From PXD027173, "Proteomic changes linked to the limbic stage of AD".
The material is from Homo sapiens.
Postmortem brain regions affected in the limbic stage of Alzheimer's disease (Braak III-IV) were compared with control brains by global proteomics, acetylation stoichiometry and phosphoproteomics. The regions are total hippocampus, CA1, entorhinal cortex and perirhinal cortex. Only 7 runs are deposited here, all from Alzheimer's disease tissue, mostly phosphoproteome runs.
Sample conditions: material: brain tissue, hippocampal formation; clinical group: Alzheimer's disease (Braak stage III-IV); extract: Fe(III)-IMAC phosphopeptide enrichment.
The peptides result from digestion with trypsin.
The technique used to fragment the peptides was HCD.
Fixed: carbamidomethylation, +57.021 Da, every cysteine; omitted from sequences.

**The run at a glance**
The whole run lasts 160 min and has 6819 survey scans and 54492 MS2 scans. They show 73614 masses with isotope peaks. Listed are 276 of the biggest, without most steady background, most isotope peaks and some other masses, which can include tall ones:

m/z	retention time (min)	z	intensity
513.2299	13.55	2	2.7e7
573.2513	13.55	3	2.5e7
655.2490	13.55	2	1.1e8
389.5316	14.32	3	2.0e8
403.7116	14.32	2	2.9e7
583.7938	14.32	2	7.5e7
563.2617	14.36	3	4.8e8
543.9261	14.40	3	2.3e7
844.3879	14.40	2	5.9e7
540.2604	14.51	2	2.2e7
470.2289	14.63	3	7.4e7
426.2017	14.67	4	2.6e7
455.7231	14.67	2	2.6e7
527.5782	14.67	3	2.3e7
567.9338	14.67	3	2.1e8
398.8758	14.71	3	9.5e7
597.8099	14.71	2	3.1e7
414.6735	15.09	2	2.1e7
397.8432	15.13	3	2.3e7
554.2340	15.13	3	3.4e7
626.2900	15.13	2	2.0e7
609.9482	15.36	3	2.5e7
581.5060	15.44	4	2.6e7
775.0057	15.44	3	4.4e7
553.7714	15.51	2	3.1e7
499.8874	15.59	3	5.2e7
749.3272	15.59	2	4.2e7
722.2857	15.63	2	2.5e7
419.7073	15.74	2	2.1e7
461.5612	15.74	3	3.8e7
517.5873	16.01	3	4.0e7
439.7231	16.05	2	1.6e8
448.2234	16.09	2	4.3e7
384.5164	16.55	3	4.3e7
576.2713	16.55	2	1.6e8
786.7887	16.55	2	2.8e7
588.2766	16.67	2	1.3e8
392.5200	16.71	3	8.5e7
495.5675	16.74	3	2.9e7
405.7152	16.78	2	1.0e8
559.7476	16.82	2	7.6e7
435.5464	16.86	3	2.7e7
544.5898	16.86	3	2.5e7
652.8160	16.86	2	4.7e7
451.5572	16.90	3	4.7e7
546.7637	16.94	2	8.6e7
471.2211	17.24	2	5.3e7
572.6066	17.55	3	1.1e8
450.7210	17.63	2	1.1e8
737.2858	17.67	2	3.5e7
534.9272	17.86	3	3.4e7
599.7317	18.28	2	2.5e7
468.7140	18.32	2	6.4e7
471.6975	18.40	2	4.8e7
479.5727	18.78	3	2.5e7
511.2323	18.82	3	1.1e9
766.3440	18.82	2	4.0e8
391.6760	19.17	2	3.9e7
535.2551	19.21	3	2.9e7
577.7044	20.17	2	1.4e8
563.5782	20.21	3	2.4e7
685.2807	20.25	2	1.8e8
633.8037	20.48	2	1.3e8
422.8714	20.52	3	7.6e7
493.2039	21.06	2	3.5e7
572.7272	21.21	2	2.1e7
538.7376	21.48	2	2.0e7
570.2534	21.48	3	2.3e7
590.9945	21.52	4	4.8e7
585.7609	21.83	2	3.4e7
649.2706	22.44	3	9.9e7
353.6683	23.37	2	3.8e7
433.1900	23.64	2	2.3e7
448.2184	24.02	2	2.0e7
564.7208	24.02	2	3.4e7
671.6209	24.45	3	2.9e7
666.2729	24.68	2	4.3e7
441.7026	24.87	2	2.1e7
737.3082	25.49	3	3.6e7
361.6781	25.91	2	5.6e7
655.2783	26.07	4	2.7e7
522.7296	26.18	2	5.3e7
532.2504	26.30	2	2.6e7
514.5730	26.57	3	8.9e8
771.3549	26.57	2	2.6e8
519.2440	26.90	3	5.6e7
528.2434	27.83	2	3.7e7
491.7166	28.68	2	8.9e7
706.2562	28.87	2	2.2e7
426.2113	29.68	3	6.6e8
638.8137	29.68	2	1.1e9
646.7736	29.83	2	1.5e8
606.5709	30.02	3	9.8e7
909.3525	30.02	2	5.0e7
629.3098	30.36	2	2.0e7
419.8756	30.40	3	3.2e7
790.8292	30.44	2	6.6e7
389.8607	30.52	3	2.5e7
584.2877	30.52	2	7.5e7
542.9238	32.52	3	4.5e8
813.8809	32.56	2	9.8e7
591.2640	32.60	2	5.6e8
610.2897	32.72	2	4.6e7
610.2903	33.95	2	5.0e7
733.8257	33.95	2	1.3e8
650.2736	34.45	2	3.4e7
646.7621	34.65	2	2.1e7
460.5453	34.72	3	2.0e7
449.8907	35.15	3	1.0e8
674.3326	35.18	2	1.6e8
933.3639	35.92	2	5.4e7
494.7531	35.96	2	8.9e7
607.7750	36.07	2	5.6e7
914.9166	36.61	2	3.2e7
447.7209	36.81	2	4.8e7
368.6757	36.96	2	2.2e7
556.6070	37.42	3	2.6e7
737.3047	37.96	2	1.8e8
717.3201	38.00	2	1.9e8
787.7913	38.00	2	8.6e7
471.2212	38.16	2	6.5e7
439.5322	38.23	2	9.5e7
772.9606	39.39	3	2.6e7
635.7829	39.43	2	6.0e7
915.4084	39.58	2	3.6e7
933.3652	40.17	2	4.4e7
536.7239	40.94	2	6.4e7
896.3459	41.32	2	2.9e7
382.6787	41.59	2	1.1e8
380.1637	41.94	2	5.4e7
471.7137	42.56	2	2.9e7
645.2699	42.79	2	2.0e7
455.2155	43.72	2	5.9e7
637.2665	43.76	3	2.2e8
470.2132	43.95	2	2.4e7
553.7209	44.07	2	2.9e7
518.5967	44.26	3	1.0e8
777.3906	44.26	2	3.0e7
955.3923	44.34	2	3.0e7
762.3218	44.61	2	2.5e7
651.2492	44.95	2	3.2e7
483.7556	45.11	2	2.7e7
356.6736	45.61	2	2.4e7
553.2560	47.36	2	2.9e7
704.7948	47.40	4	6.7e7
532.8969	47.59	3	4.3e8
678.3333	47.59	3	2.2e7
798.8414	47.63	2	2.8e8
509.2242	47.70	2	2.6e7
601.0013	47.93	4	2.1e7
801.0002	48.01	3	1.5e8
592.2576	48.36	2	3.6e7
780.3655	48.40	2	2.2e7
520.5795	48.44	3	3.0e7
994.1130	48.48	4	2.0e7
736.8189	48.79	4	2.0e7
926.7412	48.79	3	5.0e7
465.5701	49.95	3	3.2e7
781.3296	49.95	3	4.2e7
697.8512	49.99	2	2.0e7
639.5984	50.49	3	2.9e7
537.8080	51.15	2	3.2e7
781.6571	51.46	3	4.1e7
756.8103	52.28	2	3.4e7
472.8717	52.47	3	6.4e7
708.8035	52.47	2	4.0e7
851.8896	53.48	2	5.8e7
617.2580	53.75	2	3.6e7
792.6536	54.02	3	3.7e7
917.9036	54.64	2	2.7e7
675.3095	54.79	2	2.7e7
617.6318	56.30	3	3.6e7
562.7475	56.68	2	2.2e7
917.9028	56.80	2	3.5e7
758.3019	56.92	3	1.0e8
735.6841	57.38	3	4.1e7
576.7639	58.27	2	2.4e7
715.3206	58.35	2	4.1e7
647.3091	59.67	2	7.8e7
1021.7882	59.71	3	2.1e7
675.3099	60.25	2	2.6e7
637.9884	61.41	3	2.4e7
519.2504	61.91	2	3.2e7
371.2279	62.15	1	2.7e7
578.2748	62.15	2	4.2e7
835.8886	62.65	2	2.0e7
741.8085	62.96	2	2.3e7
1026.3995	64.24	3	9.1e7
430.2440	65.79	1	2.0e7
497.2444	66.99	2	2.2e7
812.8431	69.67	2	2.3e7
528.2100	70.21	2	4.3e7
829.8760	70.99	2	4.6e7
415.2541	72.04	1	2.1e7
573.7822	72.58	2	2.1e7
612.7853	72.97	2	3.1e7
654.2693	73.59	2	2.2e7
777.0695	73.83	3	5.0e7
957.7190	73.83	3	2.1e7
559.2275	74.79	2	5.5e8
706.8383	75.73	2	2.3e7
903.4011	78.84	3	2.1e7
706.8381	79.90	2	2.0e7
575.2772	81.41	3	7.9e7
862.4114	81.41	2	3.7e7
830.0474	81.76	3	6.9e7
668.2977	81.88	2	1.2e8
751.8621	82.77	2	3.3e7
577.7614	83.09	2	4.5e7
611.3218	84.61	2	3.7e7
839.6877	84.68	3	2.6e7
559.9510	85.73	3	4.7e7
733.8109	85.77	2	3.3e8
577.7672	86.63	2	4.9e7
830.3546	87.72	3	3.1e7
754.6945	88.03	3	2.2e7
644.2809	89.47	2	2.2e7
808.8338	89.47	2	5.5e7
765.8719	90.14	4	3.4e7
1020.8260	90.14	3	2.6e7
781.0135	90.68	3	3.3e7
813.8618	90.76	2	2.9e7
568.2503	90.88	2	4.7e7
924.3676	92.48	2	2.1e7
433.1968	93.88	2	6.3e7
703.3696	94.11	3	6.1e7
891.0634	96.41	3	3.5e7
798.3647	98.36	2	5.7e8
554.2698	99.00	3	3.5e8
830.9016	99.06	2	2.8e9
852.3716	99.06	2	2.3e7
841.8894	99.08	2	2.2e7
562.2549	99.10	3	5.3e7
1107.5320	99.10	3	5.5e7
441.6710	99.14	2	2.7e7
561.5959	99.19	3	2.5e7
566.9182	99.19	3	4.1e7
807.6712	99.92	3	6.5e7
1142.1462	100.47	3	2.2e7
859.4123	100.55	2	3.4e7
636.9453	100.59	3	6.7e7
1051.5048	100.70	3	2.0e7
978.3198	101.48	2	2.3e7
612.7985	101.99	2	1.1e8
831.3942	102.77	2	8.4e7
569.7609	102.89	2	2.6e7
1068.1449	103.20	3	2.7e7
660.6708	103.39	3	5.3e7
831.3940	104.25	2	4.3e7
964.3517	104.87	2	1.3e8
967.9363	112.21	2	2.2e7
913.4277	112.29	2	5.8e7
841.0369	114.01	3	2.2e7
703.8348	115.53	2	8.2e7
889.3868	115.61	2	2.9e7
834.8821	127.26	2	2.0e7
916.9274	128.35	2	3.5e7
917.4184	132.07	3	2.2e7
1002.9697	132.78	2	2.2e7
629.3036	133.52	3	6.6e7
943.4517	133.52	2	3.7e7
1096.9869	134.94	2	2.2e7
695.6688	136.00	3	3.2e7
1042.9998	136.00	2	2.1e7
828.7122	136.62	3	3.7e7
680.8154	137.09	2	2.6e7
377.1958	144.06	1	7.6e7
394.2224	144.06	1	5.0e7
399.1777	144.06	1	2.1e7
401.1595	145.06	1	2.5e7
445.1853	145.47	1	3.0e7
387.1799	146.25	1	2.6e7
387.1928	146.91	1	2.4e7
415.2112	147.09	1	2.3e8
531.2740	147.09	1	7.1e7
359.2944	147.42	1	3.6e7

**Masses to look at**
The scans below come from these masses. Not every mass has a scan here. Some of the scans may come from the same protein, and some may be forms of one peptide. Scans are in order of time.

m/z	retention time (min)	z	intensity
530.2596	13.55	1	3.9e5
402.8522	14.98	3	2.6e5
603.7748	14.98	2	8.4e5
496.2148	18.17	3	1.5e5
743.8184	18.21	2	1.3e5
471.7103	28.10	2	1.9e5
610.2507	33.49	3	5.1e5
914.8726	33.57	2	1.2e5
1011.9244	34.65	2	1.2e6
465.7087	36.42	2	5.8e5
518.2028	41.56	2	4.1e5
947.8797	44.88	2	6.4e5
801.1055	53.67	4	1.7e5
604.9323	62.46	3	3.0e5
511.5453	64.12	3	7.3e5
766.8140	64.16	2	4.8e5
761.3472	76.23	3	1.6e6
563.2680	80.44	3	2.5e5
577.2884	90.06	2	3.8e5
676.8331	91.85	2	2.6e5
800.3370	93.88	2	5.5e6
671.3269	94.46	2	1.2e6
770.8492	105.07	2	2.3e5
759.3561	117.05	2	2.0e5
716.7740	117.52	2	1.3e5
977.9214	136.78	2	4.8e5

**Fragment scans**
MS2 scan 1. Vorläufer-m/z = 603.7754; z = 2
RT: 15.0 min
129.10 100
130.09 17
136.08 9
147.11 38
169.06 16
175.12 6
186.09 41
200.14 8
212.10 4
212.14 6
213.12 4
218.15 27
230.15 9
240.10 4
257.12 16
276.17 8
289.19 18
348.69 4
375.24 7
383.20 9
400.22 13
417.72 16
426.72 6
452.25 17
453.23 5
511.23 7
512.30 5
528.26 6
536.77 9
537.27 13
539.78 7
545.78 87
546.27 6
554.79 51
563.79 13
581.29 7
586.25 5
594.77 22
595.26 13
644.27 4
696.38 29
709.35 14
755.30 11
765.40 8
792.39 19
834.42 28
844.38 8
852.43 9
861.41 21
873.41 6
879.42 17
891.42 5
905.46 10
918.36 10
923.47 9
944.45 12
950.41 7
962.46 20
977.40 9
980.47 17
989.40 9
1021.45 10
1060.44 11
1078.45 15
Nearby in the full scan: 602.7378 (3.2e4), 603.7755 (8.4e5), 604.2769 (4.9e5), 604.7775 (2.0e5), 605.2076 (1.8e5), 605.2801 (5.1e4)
Interpreted peaks: y1-H2O at 129.10, y1-NH3 at 130.09, Imm-Y at 136.08, y1 at 147.11, y2-H2O at 200.14, b2-H2O at 212.14, b2-NH3 at 213.12, y2 at 218.15, b2 at 230.15, y3 at 289.19, b4-H3PO4 at 400.22, y4 at 452.25, precursor-H3PO4^2 at 554.79, y5 at 581.29, precursor-H2O^2 at 594.77, precursor-NH3^2 at 595.26, y6 at 709.35, b6 at 755.30, y7-H3PO4 at 792.39, y8-H3PO4 at 879.42, b8-H3PO4 at 891.42, b7 at 918.36, b9-H3PO4 at 962.46, y8 at 977.40, y9-H3PO4 at 980.47, b8 at 989.40, b9 at 1060.44, y9 at 1078.45
First choice: KTST(+79.97)QEYAAK (90%); alternatively KTS(+79.97)TQEYAAK (10%)

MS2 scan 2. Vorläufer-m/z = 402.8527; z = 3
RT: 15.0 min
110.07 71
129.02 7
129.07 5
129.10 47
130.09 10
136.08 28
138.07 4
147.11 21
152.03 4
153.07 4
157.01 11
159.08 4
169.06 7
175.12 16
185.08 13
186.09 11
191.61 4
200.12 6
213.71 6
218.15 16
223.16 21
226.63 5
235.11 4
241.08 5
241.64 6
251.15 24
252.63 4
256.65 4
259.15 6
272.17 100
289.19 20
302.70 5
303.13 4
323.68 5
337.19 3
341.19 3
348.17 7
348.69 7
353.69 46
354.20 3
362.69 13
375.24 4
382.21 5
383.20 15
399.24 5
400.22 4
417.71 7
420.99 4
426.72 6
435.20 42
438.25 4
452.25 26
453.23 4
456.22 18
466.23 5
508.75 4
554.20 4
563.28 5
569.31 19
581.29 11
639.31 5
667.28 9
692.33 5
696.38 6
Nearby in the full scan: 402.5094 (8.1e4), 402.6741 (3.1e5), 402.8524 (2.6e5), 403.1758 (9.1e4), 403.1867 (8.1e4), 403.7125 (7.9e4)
The same neutral mass as scan 1, in a different charge state and at about the same time. A modification may sit on another residue here, which would move the fragments between the two sites. The peaks in common include that scan's y1, y2, y3, y4 and y5.
Interpreted peaks: y1-H2O at 129.10, y1-NH3 at 130.09, Imm-Y at 136.08, y1 at 147.11, y2 at 218.15, y4^2 at 226.63, y3 at 289.19, b4-H3PO4 at 400.22, y4 at 452.25, y5-H2O at 563.28, y5 at 581.29, y6-NH3 at 692.33
First choice: KTS(+79.97)TQEYAAK (50%); alternatively KT(+79.97)STQEYAAK (25%); alternatively KTST(+79.97)QEYAAK (20%)

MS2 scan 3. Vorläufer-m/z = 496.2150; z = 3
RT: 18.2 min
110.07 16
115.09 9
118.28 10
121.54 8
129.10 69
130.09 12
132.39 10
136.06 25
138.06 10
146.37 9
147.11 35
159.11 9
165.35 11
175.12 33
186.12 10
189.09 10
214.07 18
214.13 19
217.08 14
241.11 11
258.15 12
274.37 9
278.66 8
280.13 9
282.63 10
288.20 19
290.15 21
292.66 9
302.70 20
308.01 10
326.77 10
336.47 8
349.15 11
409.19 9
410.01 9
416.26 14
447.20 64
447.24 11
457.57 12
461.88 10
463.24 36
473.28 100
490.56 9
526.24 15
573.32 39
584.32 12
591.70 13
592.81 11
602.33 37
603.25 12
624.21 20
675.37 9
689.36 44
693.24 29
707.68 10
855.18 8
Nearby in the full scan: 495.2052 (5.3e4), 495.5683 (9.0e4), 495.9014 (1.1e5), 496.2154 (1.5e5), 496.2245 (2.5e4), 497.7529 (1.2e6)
Interpreted peaks: y1 at 175.12, b2 at 214.13, y2 at 288.20, y4 at 416.26, y5 at 473.28, b5-H3PO4 at 526.24, y6-H2O at 584.32, y6 at 602.33, b5 at 624.21, y7 at 689.36, b6-H2O at 693.24
First choice: RGS(+79.97)ENSSSEGGALR (99%)

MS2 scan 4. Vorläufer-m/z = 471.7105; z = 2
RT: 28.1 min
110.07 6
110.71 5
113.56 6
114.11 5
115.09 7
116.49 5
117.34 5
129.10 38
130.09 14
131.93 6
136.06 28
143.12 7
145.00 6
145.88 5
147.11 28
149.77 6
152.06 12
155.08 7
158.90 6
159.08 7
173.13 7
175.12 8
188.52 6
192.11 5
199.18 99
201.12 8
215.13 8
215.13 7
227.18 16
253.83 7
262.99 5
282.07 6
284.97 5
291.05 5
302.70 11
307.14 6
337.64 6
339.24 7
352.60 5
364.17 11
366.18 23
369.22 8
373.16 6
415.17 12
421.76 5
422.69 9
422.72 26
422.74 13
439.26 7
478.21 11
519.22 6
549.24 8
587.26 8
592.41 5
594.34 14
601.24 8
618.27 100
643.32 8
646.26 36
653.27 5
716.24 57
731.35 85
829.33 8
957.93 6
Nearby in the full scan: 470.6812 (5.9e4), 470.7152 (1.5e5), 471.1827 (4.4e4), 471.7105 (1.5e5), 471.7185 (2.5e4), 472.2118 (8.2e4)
Interpreted peaks: y1-H2O at 129.10, y1-NH3 at 130.09, y1 at 147.11, a2 at 199.18, b2 at 227.18, y2 at 307.14, y3 at 364.17, a3 at 366.18, y7^2 at 415.17, precursor-H3PO4^2 at 422.72, y4 at 478.21, y5 at 549.24, b6-H2O at 618.27, y6 at 716.24, y7-H3PO4 at 731.35, y7 at 829.33
First choice: IIS(+79.97)ANGCK (99%)

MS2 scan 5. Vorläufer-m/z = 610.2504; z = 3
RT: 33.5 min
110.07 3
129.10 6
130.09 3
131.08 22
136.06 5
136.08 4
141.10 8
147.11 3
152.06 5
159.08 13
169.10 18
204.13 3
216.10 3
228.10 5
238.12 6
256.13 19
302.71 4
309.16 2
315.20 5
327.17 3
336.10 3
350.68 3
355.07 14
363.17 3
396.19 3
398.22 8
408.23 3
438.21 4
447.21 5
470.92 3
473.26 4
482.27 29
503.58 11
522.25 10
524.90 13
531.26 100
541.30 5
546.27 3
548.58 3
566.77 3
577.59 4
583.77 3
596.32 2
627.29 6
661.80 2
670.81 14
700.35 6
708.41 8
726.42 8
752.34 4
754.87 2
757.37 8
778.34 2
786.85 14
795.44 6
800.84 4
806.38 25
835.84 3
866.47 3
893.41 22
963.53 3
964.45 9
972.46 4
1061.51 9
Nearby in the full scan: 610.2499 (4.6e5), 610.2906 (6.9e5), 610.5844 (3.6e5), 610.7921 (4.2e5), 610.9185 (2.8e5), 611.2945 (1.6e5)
Interpreted peaks: Imm-H at 110.07, y1-H2O at 129.10, y1-NH3 at 130.09, a2 at 131.08, Imm-Y at 136.08, y1 at 147.11, b2 at 159.08, y2 at 204.13, b3-H3PO4 at 228.10, internal GPGP at 309.16, y7^2 at 350.68, y5 at 546.27, precursor-H3PO4^3 at 577.59, y12^2 at 583.77, y13^2 at 627.29, y14-H2O^2 at 661.80, y14^2 at 670.81, y7 at 700.35, y15^2 at 752.34, y8 at 757.37, y16-H3PO4^2 at 786.85, y16^2 at 835.84, y10 at 972.46
First choice: SAS(+79.97)YSSGHSQGPGPNMGK (95%)

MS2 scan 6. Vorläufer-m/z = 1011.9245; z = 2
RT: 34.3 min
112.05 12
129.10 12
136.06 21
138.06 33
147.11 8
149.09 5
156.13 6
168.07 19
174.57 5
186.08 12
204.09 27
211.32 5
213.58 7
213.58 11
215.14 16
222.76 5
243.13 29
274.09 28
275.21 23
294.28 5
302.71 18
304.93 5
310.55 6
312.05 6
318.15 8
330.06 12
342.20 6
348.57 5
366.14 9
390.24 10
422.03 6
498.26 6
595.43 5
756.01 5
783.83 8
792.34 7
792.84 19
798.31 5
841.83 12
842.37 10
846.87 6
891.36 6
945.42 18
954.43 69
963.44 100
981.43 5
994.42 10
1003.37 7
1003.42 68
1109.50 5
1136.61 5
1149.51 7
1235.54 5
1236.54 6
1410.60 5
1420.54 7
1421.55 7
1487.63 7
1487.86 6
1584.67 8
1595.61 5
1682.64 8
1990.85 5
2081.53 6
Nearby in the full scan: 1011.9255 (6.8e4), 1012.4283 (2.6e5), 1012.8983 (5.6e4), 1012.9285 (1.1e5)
Interpreted peaks: y1-H2O at 129.10, y1 at 147.11, a2 at 215.14, b2 at 243.13, y2 at 275.21, b3 at 342.20, y3 at 390.24, b5-H2O at 498.26, y16-H3PO4^2 at 792.34, precursor-NH3^2 at 1003.42, y10 at 1109.50, y12-H3PO4 at 1235.54, y12-H3PO4 M+1 at 1236.54, y13 at 1420.54, y13 M+1 at 1421.55
First choice: ELVSSSSS(+79.97)GSDSDSEVDKK (40%); alternatively ELVSSSS(+79.97)SGSDSDSEVDKK (20%); alternatively ELVSSSSSGSDS(+79.97)DSEVDKK (10%); alternatively ELVSSSSSGSDSDS(+79.97)EVDKK (10%)

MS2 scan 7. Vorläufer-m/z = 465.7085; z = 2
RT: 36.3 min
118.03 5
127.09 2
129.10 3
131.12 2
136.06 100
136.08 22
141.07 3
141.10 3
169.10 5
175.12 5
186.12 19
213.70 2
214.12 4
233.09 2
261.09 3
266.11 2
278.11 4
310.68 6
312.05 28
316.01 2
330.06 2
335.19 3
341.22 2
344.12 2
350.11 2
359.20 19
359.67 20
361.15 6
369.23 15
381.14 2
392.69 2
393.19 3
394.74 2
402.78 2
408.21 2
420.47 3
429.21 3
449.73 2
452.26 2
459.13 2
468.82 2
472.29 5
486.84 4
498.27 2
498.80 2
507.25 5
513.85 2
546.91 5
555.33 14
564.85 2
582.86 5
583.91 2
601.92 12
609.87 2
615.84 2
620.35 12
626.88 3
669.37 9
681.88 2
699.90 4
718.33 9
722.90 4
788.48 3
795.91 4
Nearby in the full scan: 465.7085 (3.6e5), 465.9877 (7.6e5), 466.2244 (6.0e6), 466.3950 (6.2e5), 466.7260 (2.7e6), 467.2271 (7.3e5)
Interpreted peaks: Imm-Y at 136.08, y1 at 175.12, b2-NH3 at 261.09, b2 at 278.11, y6-H3PO4^2 at 335.19, y3 at 359.20, b3-H3PO4 at 361.15, b3 at 459.13, y4 at 472.29, y5-H3PO4 at 555.33, y6-H3PO4 at 669.37
First choice: YNT(+79.97)LPSR (99%)

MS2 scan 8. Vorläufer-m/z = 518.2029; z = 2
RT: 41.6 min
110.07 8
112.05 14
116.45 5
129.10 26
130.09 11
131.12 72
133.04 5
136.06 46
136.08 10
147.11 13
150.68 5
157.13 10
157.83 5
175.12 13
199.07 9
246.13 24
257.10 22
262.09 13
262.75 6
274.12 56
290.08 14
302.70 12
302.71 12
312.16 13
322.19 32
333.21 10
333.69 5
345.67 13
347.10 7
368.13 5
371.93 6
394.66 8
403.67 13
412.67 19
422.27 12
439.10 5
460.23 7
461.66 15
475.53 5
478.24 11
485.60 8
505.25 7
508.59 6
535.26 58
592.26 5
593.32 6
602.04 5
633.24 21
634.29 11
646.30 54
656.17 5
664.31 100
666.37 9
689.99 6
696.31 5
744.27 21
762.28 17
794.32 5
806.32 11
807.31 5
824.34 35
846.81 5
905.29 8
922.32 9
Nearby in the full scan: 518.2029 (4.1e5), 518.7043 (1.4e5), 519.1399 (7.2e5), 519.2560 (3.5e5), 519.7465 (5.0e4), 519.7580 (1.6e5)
Interpreted peaks: Imm-C(cam) at 133.04, y1 at 175.12, a2 at 246.13, internal CE-CO at 262.09, b2 at 274.12, internal CE at 290.08, y2 at 322.19, internal CEG at 347.10, y7-H3PO4^2 at 412.67, y7^2 at 461.66, y4-H3PO4 at 478.24, y5-H3PO4 at 535.26, y5 at 633.24, y6-H3PO4 at 664.31, y6-H2O at 744.27, y6 at 762.28, y7-H3PO4 at 824.34, y7-NH3 at 905.29, y7 at 922.32
First choice: LCEGSS(+79.97)FR (55%); alternatively LCEGS(+79.97)SFR (45%)

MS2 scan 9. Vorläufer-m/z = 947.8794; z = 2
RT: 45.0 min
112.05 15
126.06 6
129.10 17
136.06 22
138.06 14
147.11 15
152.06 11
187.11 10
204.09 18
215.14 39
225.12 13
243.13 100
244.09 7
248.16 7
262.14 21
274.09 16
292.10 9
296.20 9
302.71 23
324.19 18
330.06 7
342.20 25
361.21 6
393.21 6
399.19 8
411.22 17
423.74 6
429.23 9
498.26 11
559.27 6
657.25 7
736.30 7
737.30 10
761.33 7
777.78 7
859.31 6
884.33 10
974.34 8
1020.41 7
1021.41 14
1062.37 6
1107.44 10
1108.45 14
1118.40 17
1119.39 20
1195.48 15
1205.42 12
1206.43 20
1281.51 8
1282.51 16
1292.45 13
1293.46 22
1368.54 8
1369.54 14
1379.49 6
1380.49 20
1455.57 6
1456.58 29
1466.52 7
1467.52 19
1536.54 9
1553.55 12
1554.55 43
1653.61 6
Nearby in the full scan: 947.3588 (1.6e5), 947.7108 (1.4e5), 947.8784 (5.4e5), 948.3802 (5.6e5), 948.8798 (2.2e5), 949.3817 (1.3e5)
Interpreted peaks: y1-H2O at 129.10, y1 at 147.11, internal VS at 187.11, a2 at 215.14, b2-H2O at 225.12, b2 at 243.13, y2 at 262.14, b3-H2O at 324.19, b3 at 342.20, y3 at 361.21, b4-H2O at 411.22, b4 at 429.23, b5-H2O at 498.26, y5-H3PO4 at 559.27, y5 at 657.25, y7-H3PO4 at 761.33, y7 at 859.31, y8 at 974.34, y10-H3PO4 at 1020.41, y11-H3PO4 at 1107.44, y11-H3PO4 M+1 at 1108.45, y10 at 1118.40, y10 M+1 at 1119.39, y11 at 1205.42, y13-H3PO4 at 1281.51, y12 at 1292.45, y14-H3PO4 at 1368.54, y13 at 1379.49, y15-H3PO4 at 1455.57, y14 at 1466.52, y15 at 1553.55
First choice: ELVSSSSSGSDSDS(+79.97)EVDK (98%)

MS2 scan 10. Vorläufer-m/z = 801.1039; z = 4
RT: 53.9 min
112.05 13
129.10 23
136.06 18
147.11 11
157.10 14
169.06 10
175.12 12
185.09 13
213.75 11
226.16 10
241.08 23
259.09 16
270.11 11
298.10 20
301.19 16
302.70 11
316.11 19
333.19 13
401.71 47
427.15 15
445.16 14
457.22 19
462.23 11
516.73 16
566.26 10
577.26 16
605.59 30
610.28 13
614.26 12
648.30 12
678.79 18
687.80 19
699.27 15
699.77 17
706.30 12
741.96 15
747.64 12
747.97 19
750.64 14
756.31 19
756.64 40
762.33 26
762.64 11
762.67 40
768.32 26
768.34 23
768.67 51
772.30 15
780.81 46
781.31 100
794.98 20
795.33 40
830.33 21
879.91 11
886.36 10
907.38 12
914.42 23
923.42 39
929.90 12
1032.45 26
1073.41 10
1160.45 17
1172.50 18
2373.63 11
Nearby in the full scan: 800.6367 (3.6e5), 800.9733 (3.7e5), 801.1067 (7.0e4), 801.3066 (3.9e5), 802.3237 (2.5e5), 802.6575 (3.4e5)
Interpreted peaks: y1-H2O at 129.10, y1 at 147.11, a2 at 157.10, b2 at 185.09, y3 at 301.19, b20^3 at 648.30, y13^2 at 678.79, y8 at 830.33, b18^2 at 879.91, b19-H2O^2 at 914.42, b19^2 at 923.42, y10 at 1073.41, y11 at 1160.45
First choice: SPSPSSPAAVNHHSSSDISPVSNESTSSS(+79.97)PGK (40%); alternatively SPSPSSPAAVNHHSSSDISPVSNES(+79.97)TSSSPGK (15%); alternatively SPSPSSPAAVNHHSSSDISPVSNESTS(+79.97)SSPGK (15%); alternatively SPSPSSPAAVNHHSSSDISPVSNESTSS(+79.97)SPGK (10%)

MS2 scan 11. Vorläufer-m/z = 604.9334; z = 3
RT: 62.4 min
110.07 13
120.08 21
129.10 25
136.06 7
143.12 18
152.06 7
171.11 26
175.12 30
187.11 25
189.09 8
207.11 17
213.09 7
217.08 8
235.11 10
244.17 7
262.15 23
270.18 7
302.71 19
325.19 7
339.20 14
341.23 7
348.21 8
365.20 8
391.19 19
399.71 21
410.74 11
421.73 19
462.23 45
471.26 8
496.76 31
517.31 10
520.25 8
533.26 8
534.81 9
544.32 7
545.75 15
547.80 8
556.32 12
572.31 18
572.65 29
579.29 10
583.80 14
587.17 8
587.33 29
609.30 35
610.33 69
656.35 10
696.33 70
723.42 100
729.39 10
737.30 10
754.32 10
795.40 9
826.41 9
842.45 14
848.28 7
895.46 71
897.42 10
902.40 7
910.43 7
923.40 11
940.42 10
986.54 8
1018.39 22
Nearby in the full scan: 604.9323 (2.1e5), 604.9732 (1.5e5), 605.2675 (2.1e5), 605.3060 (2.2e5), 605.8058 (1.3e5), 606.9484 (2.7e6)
Interpreted peaks: Imm-H at 110.07, Imm-F at 120.08, a2 at 143.12, b2 at 171.11, y1 at 175.12, a3 at 244.17, y2 at 262.15, y3 at 391.19, y4 at 462.23, b6-H3PO4 at 579.29, y5 at 609.30, y6 at 696.33, y7 at 795.40, y8 at 910.43, b9 at 1018.39
First choice: AVTHTS(+79.97)PEDVSFAESR (85%); alternatively AVTHT(+79.97)SPEDVSFAESR (15%)

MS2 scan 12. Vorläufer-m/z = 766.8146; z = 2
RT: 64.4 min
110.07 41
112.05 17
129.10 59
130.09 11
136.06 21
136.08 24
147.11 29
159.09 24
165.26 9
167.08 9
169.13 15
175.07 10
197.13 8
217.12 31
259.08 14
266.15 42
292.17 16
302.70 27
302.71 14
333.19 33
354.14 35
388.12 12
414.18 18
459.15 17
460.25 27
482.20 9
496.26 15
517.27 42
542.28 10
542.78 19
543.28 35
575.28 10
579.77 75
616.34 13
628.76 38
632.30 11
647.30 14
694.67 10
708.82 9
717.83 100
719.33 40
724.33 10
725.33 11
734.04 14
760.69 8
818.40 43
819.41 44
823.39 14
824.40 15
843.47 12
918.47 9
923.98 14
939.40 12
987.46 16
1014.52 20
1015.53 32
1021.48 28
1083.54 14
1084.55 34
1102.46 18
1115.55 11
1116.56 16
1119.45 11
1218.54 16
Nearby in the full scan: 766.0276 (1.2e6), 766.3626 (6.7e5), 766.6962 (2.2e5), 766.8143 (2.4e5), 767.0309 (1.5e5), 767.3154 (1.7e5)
Interpreted peaks: Imm-H at 110.07, y1-H2O at 129.10, y1-NH3 at 130.09, Imm-Y at 136.08, y1 at 147.11, Imm-W at 159.09, y2 at 333.19, b3 at 414.18, y3 at 496.26, y10-H3PO4^2 at 579.77, y10^2 at 628.76, precursor-H3PO4^2 at 717.83, b9-H3PO4 at 939.40, y9-H3PO4 at 1021.48, b10-H3PO4 at 1102.46, y9 at 1119.45
First choice: FEHGGQDS(+79.97)VYWK (90%)

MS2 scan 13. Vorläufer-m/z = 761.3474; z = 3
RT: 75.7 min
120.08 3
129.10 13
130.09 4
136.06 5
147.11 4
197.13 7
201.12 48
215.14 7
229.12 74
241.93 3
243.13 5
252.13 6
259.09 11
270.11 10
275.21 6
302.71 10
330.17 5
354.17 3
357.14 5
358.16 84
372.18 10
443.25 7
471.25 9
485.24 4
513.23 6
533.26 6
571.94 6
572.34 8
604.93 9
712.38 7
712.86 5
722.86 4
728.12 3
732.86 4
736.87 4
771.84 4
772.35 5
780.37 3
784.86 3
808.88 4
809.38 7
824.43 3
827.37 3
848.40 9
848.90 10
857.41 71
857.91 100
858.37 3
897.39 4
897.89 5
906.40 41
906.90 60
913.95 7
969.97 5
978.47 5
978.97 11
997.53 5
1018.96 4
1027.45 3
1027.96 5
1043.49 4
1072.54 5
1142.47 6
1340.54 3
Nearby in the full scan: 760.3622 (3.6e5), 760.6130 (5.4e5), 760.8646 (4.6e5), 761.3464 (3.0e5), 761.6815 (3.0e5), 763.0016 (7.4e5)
Interpreted peaks: Imm-F at 120.08, y1-H2O at 129.10, y1-NH3 at 130.09, y1 at 147.11, a2 at 201.12, internal EL-CO at 215.14, b2 at 229.12, internal EL at 243.13, internal EE at 259.09, internal PGD at 270.11, y2 at 275.21, a3 at 330.17, internal EEL-H2O at 354.17, internal PGDS at 357.14, b3 at 358.16, internal EEL at 372.18, a4 at 443.25, b4 at 471.25, internal PGDSGV at 513.23, y5-H3PO4 at 572.34, y13-H3PO4^2 at 722.86, y13^2 at 771.84, y13^2 M+1 at 772.35, y14-H3PO4^2 at 780.37, y15-H3PO4^2 at 808.88, y15-H3PO4^2 M+1 at 809.38, y7-H3PO4 at 824.43, b8 at 827.37, y16-H3PO4^2 at 857.41, y16-H3PO4^2 M+1 at 857.91, y16-H2O^2 at 897.39, y16-NH3^2 at 897.89, y16^2 at 906.40, y16^2 M+1 at 906.90, y17-H3PO4^2 at 913.95, y18-H3PO4^2 at 978.47, y18-H3PO4^2 M+1 at 978.97, y18-NH3^2 at 1018.96, y18^2 at 1027.45, y18^2 M+1 at 1027.96, y9-H3PO4 at 1072.54
First choice: VEELPGDSGVEFTHDES(+79.97)VKK (85%); alternatively VEELPGDSGVEFT(+79.97)HDESVKK (10%)

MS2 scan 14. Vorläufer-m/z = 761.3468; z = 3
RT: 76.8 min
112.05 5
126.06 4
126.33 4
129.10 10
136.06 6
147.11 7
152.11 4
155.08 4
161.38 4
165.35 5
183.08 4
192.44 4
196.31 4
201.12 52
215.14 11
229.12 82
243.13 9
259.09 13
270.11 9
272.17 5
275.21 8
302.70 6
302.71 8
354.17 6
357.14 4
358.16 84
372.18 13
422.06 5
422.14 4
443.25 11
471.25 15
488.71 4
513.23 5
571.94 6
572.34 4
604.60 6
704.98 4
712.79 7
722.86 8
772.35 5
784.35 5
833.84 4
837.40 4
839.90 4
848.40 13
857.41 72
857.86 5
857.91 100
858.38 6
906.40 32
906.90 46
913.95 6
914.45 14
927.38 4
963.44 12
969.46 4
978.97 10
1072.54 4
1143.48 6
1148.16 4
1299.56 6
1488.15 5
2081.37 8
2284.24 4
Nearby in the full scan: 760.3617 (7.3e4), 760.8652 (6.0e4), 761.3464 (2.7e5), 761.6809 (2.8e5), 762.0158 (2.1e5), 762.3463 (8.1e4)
The same precursor as scan 13. The peaks in common include scan 13's b2, b3, b4, y1, y2 and y16^2.
Interpreted peaks: y1-H2O at 129.10, y1 at 147.11, internal PG at 155.08, a2 at 201.12, internal EL-CO at 215.14, b2 at 229.12, internal EL at 243.13, internal EE at 259.09, internal PGD at 270.11, y2 at 275.21, internal EEL-H2O at 354.17, internal PGDS at 357.14, b3 at 358.16, internal EEL at 372.18, a4 at 443.25, b4 at 471.25, internal PGDSGV at 513.23, y5-H3PO4 at 572.34, y13-H3PO4^2 at 722.86, y16-H3PO4^2 at 857.41, y15^2 at 857.86, y16-H3PO4^2 M+1 at 857.91, y16^2 at 906.40, y16^2 M+1 at 906.90, y17-H3PO4^2 at 913.95, y9-H3PO4 at 1072.54, y10 at 1299.56
First choice: VEELPGDSGVEFTHDES(+79.97)VKK (80%); alternatively VEELPGDSGVEFT(+79.97)HDESVKK (20%)

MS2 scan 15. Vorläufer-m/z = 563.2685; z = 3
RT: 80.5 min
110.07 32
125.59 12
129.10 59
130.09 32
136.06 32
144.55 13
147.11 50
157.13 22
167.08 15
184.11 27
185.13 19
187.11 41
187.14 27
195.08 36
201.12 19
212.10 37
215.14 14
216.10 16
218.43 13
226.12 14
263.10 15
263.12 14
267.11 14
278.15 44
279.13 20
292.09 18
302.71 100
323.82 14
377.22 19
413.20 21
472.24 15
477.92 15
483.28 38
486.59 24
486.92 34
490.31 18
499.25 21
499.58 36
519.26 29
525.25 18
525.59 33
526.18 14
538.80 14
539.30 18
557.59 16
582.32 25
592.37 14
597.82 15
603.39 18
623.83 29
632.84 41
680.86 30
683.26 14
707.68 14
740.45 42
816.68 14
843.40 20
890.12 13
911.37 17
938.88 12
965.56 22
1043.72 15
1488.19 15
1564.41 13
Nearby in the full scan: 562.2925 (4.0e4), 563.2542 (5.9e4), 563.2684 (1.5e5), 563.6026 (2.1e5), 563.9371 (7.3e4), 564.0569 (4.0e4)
Interpreted peaks: Imm-H at 110.07, y1-H2O at 129.10, y1-NH3 at 130.09, y1 at 147.11, a2 at 184.11, b2-NH3 at 195.08, b2 at 212.10, y2 at 278.15, y3 at 377.22, y8^2 at 483.28, y4 at 490.31, y13^3 at 525.25, y13^3 M+1 at 525.59, y9-H2O^2 at 538.80, y9-H2O^2 M+1 at 539.30, precursor-NH3^3 at 557.59, y10-H3PO4^2 at 582.32, y5 at 603.39, y11-H3PO4^2 at 632.84, y6 at 740.45, y8 at 965.56
First choice: NPNTS(+79.97)EPQHLLVMK (95%)

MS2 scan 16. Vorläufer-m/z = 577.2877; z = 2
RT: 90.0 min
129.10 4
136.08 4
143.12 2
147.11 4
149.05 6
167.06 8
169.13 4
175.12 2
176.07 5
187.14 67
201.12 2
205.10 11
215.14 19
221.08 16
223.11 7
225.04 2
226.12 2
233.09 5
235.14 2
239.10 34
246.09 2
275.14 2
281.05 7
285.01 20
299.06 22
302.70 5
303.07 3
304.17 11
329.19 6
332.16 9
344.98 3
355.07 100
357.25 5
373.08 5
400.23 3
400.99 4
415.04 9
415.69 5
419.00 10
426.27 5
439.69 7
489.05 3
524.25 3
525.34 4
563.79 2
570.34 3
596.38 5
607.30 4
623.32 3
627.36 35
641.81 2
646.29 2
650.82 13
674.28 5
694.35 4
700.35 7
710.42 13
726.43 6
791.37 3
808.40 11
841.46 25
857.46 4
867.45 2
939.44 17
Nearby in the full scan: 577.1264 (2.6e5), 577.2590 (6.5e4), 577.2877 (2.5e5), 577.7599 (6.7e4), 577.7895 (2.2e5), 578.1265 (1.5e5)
Interpreted peaks: y1-H2O at 129.10, y1 at 147.11, a2 at 187.14, b2 at 215.14, y3 at 357.25, y4-H3PO4 at 426.27, y4 at 524.25, y5-H3PO4 at 525.34, y6-H3PO4 at 596.38, y5 at 623.32, y6 at 694.35, y7-H3PO4 at 710.42, y7-NH3 at 791.37, y7 at 808.40, y8-H3PO4 at 841.46, y8 at 939.44
First choice: TLMNAVS(+79.97)PLK (99%)

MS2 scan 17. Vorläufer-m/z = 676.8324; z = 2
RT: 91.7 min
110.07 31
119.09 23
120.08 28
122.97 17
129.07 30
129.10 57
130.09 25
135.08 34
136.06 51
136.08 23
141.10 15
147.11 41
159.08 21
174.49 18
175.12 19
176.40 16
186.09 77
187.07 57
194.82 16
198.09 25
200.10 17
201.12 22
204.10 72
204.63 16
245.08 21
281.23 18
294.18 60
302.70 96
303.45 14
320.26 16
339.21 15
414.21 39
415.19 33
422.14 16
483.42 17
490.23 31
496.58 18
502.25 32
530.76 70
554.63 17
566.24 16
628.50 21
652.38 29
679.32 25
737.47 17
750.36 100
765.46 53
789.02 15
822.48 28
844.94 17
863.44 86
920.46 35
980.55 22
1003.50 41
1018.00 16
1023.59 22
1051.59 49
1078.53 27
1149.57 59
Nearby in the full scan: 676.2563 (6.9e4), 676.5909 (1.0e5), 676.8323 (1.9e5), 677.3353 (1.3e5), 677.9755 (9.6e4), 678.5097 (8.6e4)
Interpreted peaks: internal GA at 129.07, internal GT at 159.08, y2-H2O at 186.09, y2-NH3 at 187.07, internal AQ at 200.10, y2 at 204.10, b3-H3PO4 at 339.21, y5-H2O at 415.19, y6 at 490.23, b9-H2O^2 at 502.25, b10-H2O^2 at 530.76, b4 at 566.24, b6-H3PO4 at 652.38, b5 at 679.32, b6 at 750.36, b7-H3PO4 at 765.46, b8-H3PO4 at 822.48, b7 at 863.44, b8 at 920.46, b10-H3PO4 at 980.55, b9-H2O at 1003.50, b11-H3PO4 at 1051.59, b10 at 1078.53, b11 at 1149.57
First choice: RLS(+79.97)ELALGTGAQG (99%)

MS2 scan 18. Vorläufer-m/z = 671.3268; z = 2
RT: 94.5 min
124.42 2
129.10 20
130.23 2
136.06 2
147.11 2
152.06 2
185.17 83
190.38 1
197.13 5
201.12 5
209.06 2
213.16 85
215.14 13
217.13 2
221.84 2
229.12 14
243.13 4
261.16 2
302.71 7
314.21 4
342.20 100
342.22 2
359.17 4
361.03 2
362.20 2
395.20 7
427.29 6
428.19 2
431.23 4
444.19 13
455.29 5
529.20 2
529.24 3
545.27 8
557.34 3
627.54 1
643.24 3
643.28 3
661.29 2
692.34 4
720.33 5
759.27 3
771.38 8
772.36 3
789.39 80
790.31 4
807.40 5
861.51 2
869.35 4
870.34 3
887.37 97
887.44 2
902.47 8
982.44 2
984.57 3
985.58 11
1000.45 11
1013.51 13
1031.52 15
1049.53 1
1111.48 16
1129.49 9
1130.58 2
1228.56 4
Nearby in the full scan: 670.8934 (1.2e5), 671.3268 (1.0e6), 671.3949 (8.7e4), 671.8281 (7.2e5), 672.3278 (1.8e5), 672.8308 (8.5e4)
Interpreted peaks: y1-H2O at 129.10, y1 at 147.11, a2 at 185.17, internal VE-CO at 201.12, b2 at 213.16, internal EI-CO at 215.14, internal VE at 229.12, internal EI at 243.13, y2 at 261.16, a3 at 314.21, b3 at 342.20, internal PFN at 359.17, y3 at 362.20, y7-H3PO4^2 at 395.20, a4 at 427.29, y4-H3PO4 at 431.23, y7^2 at 444.19, b4 at 455.29, y4 at 529.20, y5-H3PO4 at 545.27, y5 at 643.24, y6-H3PO4 at 692.34, y7-H3PO4 at 789.39, y6 at 790.31, y7-H2O at 869.35, y7-NH3 at 870.34, y7 at 887.37, y8-H3PO4 at 902.47, y8-H2O at 982.44, y8 at 1000.45, y9-H3PO4 at 1031.52, y9-H2O at 1111.48, y9 at 1129.49, y10-H3PO4 at 1130.58, y10 at 1228.56
First choice: IVEIPFNS(+79.97)TNK (95%)

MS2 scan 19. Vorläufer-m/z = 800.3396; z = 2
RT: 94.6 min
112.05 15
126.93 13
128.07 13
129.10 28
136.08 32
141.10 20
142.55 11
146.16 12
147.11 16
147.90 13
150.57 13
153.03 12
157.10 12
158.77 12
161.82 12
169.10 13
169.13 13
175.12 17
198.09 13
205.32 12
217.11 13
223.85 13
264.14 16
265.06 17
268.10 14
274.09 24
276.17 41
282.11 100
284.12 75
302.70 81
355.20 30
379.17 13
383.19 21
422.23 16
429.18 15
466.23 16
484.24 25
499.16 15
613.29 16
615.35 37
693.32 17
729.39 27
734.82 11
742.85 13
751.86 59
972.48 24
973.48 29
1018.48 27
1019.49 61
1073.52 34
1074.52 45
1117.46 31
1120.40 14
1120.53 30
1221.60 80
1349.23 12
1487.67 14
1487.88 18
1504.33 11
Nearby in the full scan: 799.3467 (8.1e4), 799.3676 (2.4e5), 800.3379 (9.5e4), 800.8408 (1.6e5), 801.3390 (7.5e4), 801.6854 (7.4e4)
Interpreted peaks: y1 at 175.12, b2 at 265.06, y2 at 276.17, b3-H3PO4 at 282.11, b4-H3PO4 at 429.18, y5 at 615.35, y6 at 729.39, y8 at 972.48, y8 M+1 at 973.48, y9 at 1073.52, y9 M+1 at 1074.52
First choice: S(+79.97)PDFTNENPLETR (99%)

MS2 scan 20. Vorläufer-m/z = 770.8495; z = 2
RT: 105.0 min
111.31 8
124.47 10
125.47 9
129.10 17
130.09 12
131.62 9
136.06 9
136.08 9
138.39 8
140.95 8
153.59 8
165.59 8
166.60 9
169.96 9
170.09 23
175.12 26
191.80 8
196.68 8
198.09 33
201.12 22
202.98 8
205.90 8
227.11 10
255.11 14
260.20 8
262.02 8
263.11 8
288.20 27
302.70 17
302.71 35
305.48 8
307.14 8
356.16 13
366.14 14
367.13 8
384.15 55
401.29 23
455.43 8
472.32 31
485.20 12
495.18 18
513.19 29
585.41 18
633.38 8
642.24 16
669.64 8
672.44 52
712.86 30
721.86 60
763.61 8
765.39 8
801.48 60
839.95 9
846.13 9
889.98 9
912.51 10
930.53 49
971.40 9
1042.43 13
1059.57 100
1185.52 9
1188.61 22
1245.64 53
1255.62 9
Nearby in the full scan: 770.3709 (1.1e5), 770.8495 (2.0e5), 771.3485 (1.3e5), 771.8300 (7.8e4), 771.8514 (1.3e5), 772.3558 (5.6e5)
Interpreted peaks: y1 at 175.12, b3-H3PO4 at 198.09, internal SL at 201.12, b4-H3PO4 at 255.11, y2 at 288.20, b5-H3PO4 at 384.15, y3 at 401.29, y4 at 472.32, b6-H3PO4 at 513.19, y5 at 585.41, b7-H3PO4 at 642.24, y6 at 672.44, precursor-H3PO4^2 at 721.86, y7 at 801.48, y8-H2O at 912.51, y8 at 930.53, b10-H3PO4 at 971.40, b11-H3PO4 at 1042.43, y9 at 1059.57, y10 at 1188.61, y11 at 1245.64
First choice: GS(+79.97)AGEEEESLAILR (99%)

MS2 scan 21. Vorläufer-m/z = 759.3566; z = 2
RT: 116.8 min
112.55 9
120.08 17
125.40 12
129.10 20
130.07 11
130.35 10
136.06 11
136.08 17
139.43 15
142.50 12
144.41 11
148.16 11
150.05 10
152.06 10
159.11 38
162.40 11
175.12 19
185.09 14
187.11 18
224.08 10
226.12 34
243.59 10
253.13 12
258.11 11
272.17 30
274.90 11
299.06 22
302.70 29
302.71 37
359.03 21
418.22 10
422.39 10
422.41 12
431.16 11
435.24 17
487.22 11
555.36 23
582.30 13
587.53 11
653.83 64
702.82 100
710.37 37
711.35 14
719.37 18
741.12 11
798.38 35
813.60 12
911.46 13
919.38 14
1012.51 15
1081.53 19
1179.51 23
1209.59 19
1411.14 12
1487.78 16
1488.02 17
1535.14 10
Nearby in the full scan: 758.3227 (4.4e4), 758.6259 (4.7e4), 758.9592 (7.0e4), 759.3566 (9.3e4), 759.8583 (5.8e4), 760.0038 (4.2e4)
Interpreted peaks: Imm-F at 120.08, Imm-Y at 136.08, y1 at 175.12, internal PQ at 226.12, y2 at 272.17, y3 at 435.24, y4 at 582.30, y11-H3PO4^2 at 653.83, y11^2 at 702.82, precursor-H3PO4^2 at 710.37, y5 at 711.35, y6 at 798.38, y7 at 911.46, b8-NH3 at 919.38, y8 at 1012.51, y9-H3PO4 at 1081.53, y9 at 1179.51, y10-H3PO4 at 1209.59
First choice: IPQS(+79.97)TLSEFYPR (98%)

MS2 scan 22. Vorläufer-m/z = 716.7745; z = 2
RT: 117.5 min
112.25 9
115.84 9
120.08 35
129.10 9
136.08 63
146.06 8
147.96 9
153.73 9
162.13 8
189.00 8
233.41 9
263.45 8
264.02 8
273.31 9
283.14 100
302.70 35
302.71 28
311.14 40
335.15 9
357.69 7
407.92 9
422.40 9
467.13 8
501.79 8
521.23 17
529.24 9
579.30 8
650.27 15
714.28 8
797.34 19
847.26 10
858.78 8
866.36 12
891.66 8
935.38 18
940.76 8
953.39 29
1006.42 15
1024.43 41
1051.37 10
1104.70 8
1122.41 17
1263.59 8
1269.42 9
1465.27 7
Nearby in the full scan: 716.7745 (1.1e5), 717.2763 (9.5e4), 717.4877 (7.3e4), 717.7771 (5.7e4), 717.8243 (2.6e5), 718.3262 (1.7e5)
Interpreted peaks: Imm-F at 120.08, Imm-Y at 136.08, a2 at 283.14, b2 at 311.14, y2 at 335.15, y3 at 521.23, y4 at 650.27, y5 at 797.34, y6-H3PO4 at 866.36, y7-H3PO4 at 953.39, y8-H3PO4 at 1024.43, y7 at 1051.37, y8 at 1122.41
First choice: YFASS(+79.97)FEWCR (95%)

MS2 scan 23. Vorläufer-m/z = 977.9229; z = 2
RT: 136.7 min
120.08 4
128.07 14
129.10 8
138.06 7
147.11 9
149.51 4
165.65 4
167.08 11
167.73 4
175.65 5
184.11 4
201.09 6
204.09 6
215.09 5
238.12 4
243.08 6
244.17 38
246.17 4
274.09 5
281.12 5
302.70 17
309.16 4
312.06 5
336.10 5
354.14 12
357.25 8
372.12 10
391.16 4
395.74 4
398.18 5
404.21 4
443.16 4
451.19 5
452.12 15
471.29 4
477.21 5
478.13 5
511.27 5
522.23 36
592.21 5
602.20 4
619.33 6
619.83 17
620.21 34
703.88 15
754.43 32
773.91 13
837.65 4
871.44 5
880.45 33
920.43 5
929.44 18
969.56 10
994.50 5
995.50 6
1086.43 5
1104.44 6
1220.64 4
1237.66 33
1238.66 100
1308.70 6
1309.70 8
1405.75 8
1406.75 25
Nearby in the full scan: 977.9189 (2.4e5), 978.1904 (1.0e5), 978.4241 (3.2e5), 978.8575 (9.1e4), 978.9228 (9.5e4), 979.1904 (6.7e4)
Interpreted peaks: y1-H2O at 129.10, y1 at 147.11, y2 at 244.17, b3 at 312.06, internal AS(+79.97)P at 336.10, y3 at 357.25, internal PWN at 398.18, b5-H3PO4 at 452.12, y4 at 471.29, internal LPWN at 511.27, y11^2 at 619.33, b7-H3PO4 at 620.21, y6 at 754.43, y11-NH3 at 1220.64, y11 at 1237.66, y12 at 1308.70, y12 M+1 at 1309.70, y13 at 1405.75
First choice: S(+79.97)GSAS(+79.97)PAPGDTLPWNLPK (75%); alternatively SGS(+79.97)AS(+79.97)PAPGDTLPWNLPK (25%)

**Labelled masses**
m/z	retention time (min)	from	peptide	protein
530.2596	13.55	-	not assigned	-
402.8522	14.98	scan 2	KTS(+79.97)TQEYAAK (site uncertain)	CAMK2G
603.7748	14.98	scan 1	KTST(+79.97)QEYAAK (site uncertain)	CAMK2G
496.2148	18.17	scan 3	RGS(+79.97)ENSSSEGGALR	MCF2L
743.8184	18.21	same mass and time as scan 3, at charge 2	RGS(+79.97)ENSSSEGGALR	MCF2L
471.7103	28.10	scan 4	IIS(+79.97)ANGCK	ATP1A1
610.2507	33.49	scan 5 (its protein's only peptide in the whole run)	SAS(+79.97)YSSGHSQGPGPNMGK	APLNR (rests on one peptide)
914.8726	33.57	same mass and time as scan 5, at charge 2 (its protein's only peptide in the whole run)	SAS(+79.97)YSSGHSQGPGPNMGK	APLNR (rests on one peptide)
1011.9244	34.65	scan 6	ELVSSSSS(+79.97)GSDSDSEVDKK (only a guess)	SUB1, if the peptide is right
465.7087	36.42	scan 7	YNT(+79.97)LPSR	FMNL2
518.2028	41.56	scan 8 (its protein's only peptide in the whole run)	LCEGSS(+79.97)FR (site uncertain)	ELMO2 (rests on one peptide)
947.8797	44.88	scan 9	ELVSSSSSGSDSDS(+79.97)EVDK	SUB1
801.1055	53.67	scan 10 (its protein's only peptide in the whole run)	SPSPSSPAAVNHHSSSDISPVSNESTSSS(+79.97)PGK (only a guess)	PEX14, if the peptide is right (rests on one peptide)
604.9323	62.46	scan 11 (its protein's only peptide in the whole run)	AVTHTS(+79.97)PEDVSFAESR (site uncertain)	TBCD (rests on one peptide)
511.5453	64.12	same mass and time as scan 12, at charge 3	FEHGGQDS(+79.97)VYWK	FBXO2
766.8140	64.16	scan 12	FEHGGQDS(+79.97)VYWK	FBXO2
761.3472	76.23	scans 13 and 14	VEELPGDSGVEFTHDES(+79.97)VKK (site uncertain)	FBXO2
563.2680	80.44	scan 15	NPNTS(+79.97)EPQHLLVMK	ATP1A1
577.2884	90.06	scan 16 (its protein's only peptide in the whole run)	TLMNAVS(+79.97)PLK	WASHC5 (rests on one peptide)
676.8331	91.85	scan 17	RLS(+79.97)ELALGTGAQG	MICAL1
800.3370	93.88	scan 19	S(+79.97)PDFTNENPLETR	ATP1A1
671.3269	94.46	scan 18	IVEIPFNS(+79.97)TNK	ATP1A1
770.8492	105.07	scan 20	GS(+79.97)AGEEEESLAILR	MCF2L
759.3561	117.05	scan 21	IPQS(+79.97)TLSEFYPR	ATP6V1B2
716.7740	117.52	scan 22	YFASS(+79.97)FEWCR	FBXO2
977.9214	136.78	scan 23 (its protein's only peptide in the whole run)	S(+79.97)GSAS(+79.97)PAPGDTLPWNLPK (site uncertain)	DST (rests on one peptide)

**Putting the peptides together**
- Scans 3 and 20: 2 peptides of Guanine nucleotide exchange factor DBS (MCF2L, O15068). These scans cover residues 587-600 and 619-632 of its 1137 residues.
- Scans 4, 15, 18 and 19: 4 peptides of Sodium/potassium-transporting ATPase subunit alpha-1 (ATP1A1, P05023). These scans cover residues 205-212, 228-240, 477-487 and 495-508 of its 1023 residues.
- Scans 12, 13, 14 and 22: 3 peptides of F-box only protein 2 (FBXO2, Q9UK22). These scans cover residues 148-177 and 269-280 of its 296 residues.